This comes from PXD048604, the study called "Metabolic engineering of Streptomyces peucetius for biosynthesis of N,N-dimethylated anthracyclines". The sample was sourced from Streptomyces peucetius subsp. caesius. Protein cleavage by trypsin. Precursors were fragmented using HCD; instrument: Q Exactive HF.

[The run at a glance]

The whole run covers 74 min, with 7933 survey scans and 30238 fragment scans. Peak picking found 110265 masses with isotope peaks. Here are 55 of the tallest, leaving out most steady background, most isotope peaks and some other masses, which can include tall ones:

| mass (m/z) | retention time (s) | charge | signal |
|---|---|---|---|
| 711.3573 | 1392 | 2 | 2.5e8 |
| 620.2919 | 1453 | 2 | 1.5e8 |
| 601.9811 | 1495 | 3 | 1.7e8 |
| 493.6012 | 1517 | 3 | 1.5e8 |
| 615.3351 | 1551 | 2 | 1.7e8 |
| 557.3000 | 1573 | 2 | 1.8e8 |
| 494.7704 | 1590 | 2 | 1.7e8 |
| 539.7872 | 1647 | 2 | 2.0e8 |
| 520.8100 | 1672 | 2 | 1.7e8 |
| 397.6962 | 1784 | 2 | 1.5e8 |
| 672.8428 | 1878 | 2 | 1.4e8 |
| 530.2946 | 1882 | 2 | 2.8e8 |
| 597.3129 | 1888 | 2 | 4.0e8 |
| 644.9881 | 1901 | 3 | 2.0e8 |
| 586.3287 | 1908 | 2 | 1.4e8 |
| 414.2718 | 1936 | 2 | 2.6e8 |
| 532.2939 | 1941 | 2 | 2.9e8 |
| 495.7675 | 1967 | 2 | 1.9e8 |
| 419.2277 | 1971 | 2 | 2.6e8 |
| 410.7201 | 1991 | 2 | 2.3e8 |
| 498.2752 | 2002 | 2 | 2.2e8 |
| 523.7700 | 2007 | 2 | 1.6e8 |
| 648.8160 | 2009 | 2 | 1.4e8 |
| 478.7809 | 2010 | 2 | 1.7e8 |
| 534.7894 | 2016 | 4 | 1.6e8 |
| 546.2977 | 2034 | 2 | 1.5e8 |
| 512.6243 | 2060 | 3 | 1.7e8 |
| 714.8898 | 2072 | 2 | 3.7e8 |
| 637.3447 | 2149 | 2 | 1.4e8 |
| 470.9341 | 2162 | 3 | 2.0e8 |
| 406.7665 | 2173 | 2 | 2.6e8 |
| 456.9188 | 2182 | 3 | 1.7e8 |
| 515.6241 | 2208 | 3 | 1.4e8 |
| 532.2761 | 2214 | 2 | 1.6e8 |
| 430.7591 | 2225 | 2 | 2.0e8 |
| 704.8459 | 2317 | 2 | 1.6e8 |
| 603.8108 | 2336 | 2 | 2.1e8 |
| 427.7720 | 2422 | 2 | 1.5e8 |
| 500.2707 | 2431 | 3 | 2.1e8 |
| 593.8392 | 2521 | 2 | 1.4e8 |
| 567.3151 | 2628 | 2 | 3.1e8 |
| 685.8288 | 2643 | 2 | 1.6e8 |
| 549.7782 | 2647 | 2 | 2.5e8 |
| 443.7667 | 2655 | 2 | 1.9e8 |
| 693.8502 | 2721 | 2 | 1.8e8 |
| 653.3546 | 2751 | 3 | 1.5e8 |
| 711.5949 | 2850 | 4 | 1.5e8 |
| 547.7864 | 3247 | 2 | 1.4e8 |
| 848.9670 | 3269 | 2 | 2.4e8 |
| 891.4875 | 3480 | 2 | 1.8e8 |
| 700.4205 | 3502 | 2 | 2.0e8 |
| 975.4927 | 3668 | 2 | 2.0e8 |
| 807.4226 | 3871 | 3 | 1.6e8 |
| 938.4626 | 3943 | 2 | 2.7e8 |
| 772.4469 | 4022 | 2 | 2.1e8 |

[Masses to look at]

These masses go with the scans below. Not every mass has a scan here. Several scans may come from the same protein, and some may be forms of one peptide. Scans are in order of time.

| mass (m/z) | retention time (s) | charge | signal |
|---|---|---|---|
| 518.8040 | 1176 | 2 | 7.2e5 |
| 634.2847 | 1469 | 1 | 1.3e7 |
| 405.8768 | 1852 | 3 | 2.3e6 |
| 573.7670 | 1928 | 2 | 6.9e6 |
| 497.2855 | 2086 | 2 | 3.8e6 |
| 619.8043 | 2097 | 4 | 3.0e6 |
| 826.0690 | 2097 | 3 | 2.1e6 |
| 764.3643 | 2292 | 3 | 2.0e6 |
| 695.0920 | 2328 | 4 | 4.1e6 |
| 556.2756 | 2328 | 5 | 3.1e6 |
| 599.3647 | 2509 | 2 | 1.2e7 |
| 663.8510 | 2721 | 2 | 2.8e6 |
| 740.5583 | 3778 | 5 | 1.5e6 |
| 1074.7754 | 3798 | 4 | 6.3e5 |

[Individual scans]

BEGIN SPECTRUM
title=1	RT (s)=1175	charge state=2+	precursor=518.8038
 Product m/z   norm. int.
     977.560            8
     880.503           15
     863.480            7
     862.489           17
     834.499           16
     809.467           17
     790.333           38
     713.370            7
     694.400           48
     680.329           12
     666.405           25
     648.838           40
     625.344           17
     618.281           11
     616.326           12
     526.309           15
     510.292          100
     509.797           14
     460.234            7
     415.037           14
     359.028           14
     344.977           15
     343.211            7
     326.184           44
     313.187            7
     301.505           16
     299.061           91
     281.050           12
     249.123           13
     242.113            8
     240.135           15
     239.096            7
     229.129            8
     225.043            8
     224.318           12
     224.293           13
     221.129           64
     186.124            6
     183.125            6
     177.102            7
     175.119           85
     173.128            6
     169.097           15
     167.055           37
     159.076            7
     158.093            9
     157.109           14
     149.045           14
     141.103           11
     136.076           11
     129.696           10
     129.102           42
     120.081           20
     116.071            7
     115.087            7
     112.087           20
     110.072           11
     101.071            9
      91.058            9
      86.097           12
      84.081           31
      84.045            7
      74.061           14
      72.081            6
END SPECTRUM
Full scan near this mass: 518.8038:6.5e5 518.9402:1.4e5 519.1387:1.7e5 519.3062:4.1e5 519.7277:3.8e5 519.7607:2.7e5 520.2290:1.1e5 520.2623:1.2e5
Candidate peptides:
  RAALGGPAPAR	99%
Source protein: Pyruvate dehydrogenase E1 component (aceE, A0ABY6I4F2)
Fragment ions:
y1: 175.119
y3: 343.211
y7: 625.344
y9: 809.467
y10: 880.503
b6: 526.309
b8: 694.400
b10: 862.489
y1-H2O: 157.109
y1-NH3: 158.093
y2-NH3: 229.129
y3-NH3: 326.184
y10-NH3: 863.480
a8: 666.405
a10: 834.499
parent-H2O 2+: 509.797
parent-NH3 2+: 510.292
APA internal: 240.135
AALG internal: 313.187
immonium L/I: 86.097
immonium R-NH3: 112.087

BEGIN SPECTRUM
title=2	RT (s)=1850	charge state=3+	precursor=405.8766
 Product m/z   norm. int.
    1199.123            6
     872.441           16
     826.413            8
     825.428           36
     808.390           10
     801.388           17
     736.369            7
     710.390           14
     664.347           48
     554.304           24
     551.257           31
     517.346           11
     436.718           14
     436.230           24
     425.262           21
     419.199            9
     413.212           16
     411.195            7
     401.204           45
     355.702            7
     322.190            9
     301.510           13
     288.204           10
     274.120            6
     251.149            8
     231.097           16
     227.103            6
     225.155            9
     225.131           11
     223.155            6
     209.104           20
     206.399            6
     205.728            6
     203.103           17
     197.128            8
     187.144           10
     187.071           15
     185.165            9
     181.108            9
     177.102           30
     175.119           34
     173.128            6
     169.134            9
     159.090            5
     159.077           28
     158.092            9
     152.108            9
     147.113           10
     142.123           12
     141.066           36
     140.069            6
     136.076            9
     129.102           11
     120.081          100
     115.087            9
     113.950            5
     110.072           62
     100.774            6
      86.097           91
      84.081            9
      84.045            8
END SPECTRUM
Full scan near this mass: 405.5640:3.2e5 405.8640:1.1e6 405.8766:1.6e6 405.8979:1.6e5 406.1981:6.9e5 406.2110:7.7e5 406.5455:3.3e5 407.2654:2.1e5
Candidate peptides:
  LTEAHLDNFR	99%
Source protein: Pyruvate dehydrogenase E1 component (aceE, A0ABY6I4F2)
Fragment ions:
y1: 175.119
y2: 322.190
y3: 436.230
y4: 551.257
y5: 664.347
y6: 801.388
y6 2+: 401.204
y7: 872.441
y7 2+: 436.718
y1-NH3: 158.092
y3-NH3: 419.199
b2-H2O: 197.128
a2: 187.144
AH-CO internal: 181.108
TE-CO internal: 203.103
AH internal: 209.104
HL-CO internal: 223.155
TE internal: 231.097
HL internal: 251.149
immonium E-H2O: 84.045
immonium L/I: 86.097
immonium H: 110.072
immonium F: 120.081

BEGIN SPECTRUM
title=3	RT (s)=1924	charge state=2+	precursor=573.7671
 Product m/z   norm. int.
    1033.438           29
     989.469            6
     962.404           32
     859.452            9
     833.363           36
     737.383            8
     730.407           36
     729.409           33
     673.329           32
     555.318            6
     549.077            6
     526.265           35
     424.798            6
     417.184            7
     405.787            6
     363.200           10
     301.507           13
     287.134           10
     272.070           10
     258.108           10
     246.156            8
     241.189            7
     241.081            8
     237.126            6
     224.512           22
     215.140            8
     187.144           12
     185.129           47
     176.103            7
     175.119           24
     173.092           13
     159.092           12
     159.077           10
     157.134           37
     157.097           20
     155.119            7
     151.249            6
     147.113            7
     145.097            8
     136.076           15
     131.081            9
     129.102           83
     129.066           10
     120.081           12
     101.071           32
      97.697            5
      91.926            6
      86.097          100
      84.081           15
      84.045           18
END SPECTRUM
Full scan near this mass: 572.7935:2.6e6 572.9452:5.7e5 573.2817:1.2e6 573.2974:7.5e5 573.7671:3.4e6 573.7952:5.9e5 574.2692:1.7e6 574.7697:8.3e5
Candidate peptides:
  IAEC(+57.02)FYTSR	99%
Source protein: Pyruvate dehydrogenase E1 component (aceE, A0ABY6I4F2)
Fragment ions:
y1: 175.119
y3: 363.200
y4: 526.265
y5: 673.329
y6: 833.363
y6 2+: 417.184
y7: 962.404
y8: 1033.438
b2: 185.129
a2: 157.134
immonium E-H2O: 84.045
immonium L/I: 86.097
immonium F: 120.081
immonium Y: 136.076

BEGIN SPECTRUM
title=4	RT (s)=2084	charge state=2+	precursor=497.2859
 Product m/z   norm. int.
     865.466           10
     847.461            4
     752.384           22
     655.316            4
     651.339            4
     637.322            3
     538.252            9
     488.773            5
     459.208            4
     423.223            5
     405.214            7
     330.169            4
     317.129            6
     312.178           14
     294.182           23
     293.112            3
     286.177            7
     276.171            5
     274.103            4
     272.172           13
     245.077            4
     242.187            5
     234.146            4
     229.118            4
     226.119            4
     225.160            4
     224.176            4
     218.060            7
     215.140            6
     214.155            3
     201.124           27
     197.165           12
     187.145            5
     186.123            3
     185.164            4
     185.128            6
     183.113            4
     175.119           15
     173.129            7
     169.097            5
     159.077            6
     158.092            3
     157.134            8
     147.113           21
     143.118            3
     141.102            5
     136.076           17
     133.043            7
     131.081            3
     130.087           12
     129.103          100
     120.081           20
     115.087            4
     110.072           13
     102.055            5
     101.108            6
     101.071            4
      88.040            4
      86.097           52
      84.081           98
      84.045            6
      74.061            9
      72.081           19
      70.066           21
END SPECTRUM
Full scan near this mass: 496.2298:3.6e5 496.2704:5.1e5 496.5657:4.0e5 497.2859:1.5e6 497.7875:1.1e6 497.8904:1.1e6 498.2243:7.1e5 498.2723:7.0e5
Candidate peptides:
  KLTIDEFK	99%
Source protein: Pyruvate dehydrogenase E1 component (aceE, A0ABY6I4F2)
Fragment ions:
y1: 147.113
y2: 294.182
y3: 423.223
y4: 538.252
y5: 651.339
y6: 752.384
y7: 865.466
b2: 242.187
b5 2+: 286.177
b7: 847.461
y1-H2O: 129.103
y1-NH3: 130.087
y2-H2O: 276.171
y3-H2O: 405.214
b2-H2O: 224.176
b2-NH3: 225.160
a1: 101.108
parent-NH3 2+: 488.773
TID internal: 330.169
TIDE internal: 459.208
immonium T: 74.061
immonium E-H2O: 84.045
immonium K-NH3: 84.081
immonium L/I: 86.097
immonium D: 88.040
immonium E: 102.055
immonium F: 120.081

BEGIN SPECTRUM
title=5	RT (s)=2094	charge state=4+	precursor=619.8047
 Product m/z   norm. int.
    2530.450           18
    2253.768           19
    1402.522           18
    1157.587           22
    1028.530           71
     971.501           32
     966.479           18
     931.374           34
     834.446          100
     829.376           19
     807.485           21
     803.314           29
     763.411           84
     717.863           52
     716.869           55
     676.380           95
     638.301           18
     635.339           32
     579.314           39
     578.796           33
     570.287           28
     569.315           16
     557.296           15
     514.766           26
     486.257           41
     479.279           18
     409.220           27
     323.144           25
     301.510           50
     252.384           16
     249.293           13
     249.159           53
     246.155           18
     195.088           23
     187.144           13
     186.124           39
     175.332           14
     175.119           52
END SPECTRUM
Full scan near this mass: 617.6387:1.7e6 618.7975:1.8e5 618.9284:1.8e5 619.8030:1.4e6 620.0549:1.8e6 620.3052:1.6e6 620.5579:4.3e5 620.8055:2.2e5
Candidate peptides:
  GKEGDGSGDQLYIQGHASPGIYAR	99%
Source protein: Pyruvate dehydrogenase E1 component (aceE, A0ABY6I4F2)
Fragment ions:
y1: 175.119
y2: 246.155
y3: 409.220
y6: 676.380
y7: 763.411
y8: 834.446
y9: 971.501
y9 2+: 486.257
y10: 1028.530
y10 2+: 514.766
y11 2+: 578.796
y12 2+: 635.339
y13 2+: 716.869
b2: 186.124
b9: 803.314
b10: 931.374
y11-NH3 2+: 570.287
GH internal: 195.088
QGH internal: 323.144

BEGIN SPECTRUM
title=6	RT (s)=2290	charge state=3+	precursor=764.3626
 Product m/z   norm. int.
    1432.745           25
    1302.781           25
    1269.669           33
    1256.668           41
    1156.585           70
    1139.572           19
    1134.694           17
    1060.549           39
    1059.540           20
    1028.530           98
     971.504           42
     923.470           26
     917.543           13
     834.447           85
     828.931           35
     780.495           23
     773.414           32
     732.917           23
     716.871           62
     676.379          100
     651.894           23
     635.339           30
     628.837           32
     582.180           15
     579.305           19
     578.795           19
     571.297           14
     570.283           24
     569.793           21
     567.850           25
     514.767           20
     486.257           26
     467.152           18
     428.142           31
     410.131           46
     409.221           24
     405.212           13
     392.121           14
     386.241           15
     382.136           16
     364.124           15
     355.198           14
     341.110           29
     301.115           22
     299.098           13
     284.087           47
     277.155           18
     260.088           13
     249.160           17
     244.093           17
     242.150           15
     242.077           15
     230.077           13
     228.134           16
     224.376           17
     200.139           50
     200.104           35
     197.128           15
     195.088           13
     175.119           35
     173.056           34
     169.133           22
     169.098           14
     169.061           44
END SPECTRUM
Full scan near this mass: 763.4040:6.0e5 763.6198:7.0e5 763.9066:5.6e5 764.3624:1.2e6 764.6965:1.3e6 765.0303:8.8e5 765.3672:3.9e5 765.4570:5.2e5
Compared with scan 5, this peptide measures about 185.12 Da lighter. Shared peaks include that scan's y8, y9, y9 2+, y10, y10 2+, y11 2+, y12 2+ and y13 2+.
Candidate peptides:
  EGDGSGDQLYIQGHASPGIYAR	99%
Source protein: Pyruvate dehydrogenase E1 component (aceE, A0ABY6I4F2)
Fragment ions:
y1: 175.119
y3: 409.221
y6: 676.379
y8: 834.447
y9: 971.504
y9 2+: 486.257
y10: 1028.530
y10 2+: 514.767
y11: 1156.585
y11 2+: 578.795
y12: 1269.669
y12 2+: 635.339
y13: 1432.745
y13 2+: 716.871
y14 2+: 773.414
y17 2+: 923.470
y11-NH3: 1139.572
y11-H2O 2+: 569.793
y11-NH3 2+: 570.283
y15-NH3 2+: 828.931
b2-H2O: 169.061
b3-H2O: 284.087
b4-H2O: 341.110
b5-H2O: 428.142
GD internal: 173.056
GH internal: 195.088
GDG internal: 230.077
DGS-H2O internal: 242.077
QL internal: 242.150
DQ internal: 244.093
LY-CO internal: 249.160
DGS internal: 260.088
LY internal: 277.155
GDQ internal: 301.115
SPGI internal: 355.198
QLY internal: 405.212

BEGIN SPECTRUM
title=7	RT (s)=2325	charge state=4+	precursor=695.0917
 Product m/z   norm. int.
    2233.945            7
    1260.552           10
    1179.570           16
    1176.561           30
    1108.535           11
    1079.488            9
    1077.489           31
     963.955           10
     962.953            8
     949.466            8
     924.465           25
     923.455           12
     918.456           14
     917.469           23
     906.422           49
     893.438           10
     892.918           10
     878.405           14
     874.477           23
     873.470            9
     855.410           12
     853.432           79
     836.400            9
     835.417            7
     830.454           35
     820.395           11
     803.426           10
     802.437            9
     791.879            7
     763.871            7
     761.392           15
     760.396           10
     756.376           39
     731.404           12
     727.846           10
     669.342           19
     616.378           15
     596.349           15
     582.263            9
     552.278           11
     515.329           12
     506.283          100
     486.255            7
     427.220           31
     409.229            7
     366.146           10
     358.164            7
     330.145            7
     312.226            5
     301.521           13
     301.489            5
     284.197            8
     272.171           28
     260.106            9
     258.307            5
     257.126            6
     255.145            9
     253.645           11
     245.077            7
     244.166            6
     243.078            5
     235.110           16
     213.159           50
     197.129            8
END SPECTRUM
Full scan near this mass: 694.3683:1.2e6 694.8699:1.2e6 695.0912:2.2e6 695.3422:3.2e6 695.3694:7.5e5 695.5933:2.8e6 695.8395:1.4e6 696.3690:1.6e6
Candidate peptides:
  LTEAHLDNFRQEAGGN(+0.98)GLPSYPHPR	40%
Source protein: Pyruvate dehydrogenase E1 component (aceE, A0ABY6I4F2), if the peptide is right
Fragment ions:
y2: 272.171
y3: 409.229
y4: 506.283
y4 2+: 253.645
y5: 669.342
y6: 756.376
y7: 853.432
y7 2+: 427.220
b5: 552.278
b12 2+: 727.846
b14 2+: 791.879
b15 2+: 820.395
b17 2+: 906.422
b18 2+: 962.953
y2-NH3: 255.145
y7-H2O: 835.417
y7-NH3: 836.400
b2-H2O: 197.129
b10-H2O: 1179.570
b22-NH3 2+: 1176.561
PSYPH internal: 582.263

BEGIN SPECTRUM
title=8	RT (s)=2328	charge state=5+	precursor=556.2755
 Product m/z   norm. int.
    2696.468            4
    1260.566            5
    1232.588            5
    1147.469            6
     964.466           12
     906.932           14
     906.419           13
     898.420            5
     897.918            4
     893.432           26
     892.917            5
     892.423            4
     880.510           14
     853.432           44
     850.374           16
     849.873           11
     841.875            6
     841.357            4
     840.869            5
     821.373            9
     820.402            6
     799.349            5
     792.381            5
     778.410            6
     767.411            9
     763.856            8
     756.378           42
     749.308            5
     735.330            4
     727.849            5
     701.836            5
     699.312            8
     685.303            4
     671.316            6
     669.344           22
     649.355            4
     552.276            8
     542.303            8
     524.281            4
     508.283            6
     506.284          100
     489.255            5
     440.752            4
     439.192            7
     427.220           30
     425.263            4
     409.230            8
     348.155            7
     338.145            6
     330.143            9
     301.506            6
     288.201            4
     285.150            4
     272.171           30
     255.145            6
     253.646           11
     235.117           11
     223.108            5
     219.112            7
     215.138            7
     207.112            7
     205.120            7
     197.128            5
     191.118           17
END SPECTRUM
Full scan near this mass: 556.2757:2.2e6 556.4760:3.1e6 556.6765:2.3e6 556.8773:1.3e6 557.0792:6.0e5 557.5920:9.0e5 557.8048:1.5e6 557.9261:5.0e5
Candidate peptides:
  LTEAHLDNFRQEAGGN(+0.98)GLPSYPHPR	30%
  LTEAHLDN(+0.98)FRQEAGGNGLPSYPHPR	5%
Positional isomers that this scan does not fully resolve.
Source protein: Pyruvate dehydrogenase E1 component (aceE, A0ABY6I4F2), if the peptide is right
Fragment ions (first sequence):
y2: 272.171
y3: 409.230
y3 2+: 205.120
y4: 506.284
y4 2+: 253.646
y5: 669.344
y6: 756.378
y7: 853.432
y7 2+: 427.220
y7 3+: 285.150
b2: 215.138
b5: 552.276
b12 2+: 727.849
b15 2+: 820.402
b17 2+: 906.419
y2-NH3: 255.145
y4-NH3: 489.255
b2-H2O: 197.128
a5: 524.281
PH internal: 235.117
PSY-H2O internal: 330.143
EAH internal: 338.145
PSY internal: 348.155
TEAH internal: 439.192

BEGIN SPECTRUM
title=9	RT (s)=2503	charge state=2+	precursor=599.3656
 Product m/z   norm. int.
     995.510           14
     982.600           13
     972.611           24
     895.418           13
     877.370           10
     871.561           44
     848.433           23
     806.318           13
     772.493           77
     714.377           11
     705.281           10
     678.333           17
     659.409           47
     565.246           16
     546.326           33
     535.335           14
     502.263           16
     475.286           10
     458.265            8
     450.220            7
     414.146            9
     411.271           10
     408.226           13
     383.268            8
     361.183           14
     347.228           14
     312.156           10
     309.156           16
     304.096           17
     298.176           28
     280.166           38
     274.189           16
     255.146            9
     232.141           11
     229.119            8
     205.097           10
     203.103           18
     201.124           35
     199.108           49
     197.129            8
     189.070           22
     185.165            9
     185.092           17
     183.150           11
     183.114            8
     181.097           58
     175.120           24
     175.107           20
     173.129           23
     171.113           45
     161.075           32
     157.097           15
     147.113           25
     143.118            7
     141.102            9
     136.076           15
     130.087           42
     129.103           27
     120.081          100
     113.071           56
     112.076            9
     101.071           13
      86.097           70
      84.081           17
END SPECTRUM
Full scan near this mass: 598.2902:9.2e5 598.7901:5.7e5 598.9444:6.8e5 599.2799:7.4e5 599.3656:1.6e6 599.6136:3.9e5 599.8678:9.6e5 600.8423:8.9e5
Candidate peptides:
  GAPTVILAQTVK	99%
Source protein: Pyruvate dehydrogenase E1 component (aceE, A0ABY6I4F2)
Fragment ions:
y1: 147.113
y3: 347.228
y4: 475.286
y5: 546.326
y6: 659.409
y7: 772.493
y8: 871.561
y9: 972.611
y10 2+: 535.335
y1-H2O: 129.103
y1-NH3: 130.087
y4-NH3: 458.265
b4-H2O: 309.156
b5-H2O: 408.226
a2: 101.071
PTV-H2O internal: 280.166
PTV internal: 298.176
immonium K-NH3: 84.081
immonium L/I: 86.097
Another precursor seems to contribute: GMDITVVTTATNDDEGR, charge 3, m/z 598.95; its peaks: y1 175.120, b2 189.070, y2 232.141, b3 304.096, y3 361.183, y6 705.281, y8 877.370

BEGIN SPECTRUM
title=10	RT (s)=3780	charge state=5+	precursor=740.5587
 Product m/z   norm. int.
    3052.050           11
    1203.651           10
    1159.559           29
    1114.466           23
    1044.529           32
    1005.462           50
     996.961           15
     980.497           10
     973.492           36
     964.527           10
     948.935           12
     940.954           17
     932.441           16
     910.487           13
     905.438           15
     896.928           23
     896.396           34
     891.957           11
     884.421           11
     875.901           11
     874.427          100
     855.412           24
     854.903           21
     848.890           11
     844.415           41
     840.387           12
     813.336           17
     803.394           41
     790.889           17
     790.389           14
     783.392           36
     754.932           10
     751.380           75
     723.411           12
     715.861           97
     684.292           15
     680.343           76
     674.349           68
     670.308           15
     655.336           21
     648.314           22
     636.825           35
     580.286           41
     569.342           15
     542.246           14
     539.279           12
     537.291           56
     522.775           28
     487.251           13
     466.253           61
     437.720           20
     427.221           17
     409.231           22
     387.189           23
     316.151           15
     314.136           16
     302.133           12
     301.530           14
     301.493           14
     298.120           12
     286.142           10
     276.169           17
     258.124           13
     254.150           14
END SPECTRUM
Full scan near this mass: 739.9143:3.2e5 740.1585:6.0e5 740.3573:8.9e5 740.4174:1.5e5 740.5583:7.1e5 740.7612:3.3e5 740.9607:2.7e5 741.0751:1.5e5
Candidate peptides:
  LPSELDQLPDRDAEETAEWAASLDAVAEHAGPHR via the M+2 peak	98%
Source protein: Pyruvate dehydrogenase E1 component (aceE, A0ABY6I4F2)
Fragment ions:
y3: 409.231
y4: 466.253
y5: 537.291
y6: 674.349
y7: 803.394
y8: 874.427
y8 2+: 437.720
y9: 973.492
y9 2+: 487.251
y10: 1044.529
y10 2+: 522.775
y11: 1159.559
y11 2+: 580.286
y11 3+: 387.189
y12 2+: 636.825
y13 2+: 680.343
y14 2+: 715.861
y15 2+: 751.380
y16 2+: 844.415
b4: 427.221
b6: 655.336
b7: 783.392
b14 2+: 790.389
b15 2+: 854.903
b16 2+: 905.438
b17 2+: 940.954
b18 2+: 1005.462
b16-NH3 2+: 896.928
b17-NH3 2+: 932.441
b18-NH3 2+: 996.961
WA internal: 258.124
DAV internal: 286.142
ETA internal: 302.133
PSE internal: 314.136
SLD internal: 316.151
PSELD internal: 542.246
PSELDQ internal: 670.308
PDRDAE internal: 684.292
b14 2+ 13C: 790.889
b15 2+ 13C: 855.412

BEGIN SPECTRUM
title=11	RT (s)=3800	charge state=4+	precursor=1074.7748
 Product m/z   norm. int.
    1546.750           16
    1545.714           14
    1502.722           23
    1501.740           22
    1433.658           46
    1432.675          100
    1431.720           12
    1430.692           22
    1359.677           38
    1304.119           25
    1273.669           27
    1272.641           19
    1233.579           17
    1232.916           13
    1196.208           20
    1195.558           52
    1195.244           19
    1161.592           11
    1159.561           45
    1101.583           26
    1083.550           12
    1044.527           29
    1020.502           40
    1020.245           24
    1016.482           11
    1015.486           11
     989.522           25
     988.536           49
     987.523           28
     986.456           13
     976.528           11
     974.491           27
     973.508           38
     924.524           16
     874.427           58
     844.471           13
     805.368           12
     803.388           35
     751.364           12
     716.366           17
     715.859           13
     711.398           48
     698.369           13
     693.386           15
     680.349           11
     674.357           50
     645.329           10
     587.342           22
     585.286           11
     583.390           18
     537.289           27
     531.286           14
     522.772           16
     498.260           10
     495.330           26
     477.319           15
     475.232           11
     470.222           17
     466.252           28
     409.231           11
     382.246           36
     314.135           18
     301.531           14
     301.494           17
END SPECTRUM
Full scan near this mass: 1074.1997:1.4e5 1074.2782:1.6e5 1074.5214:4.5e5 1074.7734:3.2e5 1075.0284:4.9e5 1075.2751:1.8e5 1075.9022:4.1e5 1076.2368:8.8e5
Candidate peptides:
  TDPVGKLPSELDQLPDRDAEETAEWAASLDAVAEHAGPHR via the M+2 peak	90%
Source protein: Pyruvate dehydrogenase E1 component (aceE, A0ABY6I4F2)
Fragment ions:
y3: 409.231
y4: 466.252
y5: 537.289
y6: 674.357
y7: 803.388
y8: 874.427
y9: 973.508
y10: 1044.527
y10 2+: 522.772
y11: 1159.561
y12: 1272.641
y13: 1359.677
y13 2+: 680.349
y14: 1430.692
y14 2+: 715.859
y15: 1501.740
y33 3+: 1195.244
y34 3+: 1232.916
b3: 314.135
b5: 470.222
b7: 711.398
b24 2+: 1304.119
b26 2+: 1432.675
y19-NH3 2+: 986.456
b7-H2O: 693.386
b22-NH3 2+: 1195.558
b28-H2O 2+: 1502.722
PVGK internal: 382.246
PVGKL internal: 495.330
y14 2+ 13C: 716.366

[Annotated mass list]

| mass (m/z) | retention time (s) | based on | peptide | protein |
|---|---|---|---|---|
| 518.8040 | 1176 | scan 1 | RAALGGPAPAR | aceE |
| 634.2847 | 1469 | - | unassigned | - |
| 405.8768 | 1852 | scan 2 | LTEAHLDNFR | aceE |
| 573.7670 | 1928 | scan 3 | IAEC(+57.02)FYTSR | aceE |
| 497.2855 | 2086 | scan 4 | KLTIDEFK | aceE |
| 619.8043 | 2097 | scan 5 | GKEGDGSGDQLYIQGHASPGIYAR | aceE |
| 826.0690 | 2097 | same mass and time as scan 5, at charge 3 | GKEGDGSGDQLYIQGHASPGIYAR | aceE |
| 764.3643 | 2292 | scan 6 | EGDGSGDQLYIQGHASPGIYAR | aceE |
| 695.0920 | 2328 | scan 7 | LTEAHLDNFRQEAGGN(+0.98)GLPSYPHPR (only a guess) | aceE, if the peptide is right |
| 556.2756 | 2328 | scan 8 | LTEAHLDNFRQEAGGN(+0.98)GLPSYPHPR (only a guess) | aceE, if the peptide is right |
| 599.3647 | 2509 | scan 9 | GAPTVILAQTVK | aceE |
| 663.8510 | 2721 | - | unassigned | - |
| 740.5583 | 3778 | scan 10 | LPSELDQLPDRDAEETAEWAASLDAVAEHAGPHR via the M+2 peak | aceE |
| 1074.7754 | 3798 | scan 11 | TDPVGKLPSELDQLPDRDAEETAEWAASLDAVAEHAGPHR via the M+2 peak | aceE |

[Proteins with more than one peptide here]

- Scans 1, 2, 3, 4, 5, 6, 9, 10 and 11: 9 peptides of Pyruvate dehydrogenase E1 component (aceE, A0ABY6I4F2). These scans cover residues 2-41, 134-157, 164-173, 363-371, 391-402, 421-428 and 467-477 of its 889 residues. Scans 7 and 8 may belong here too.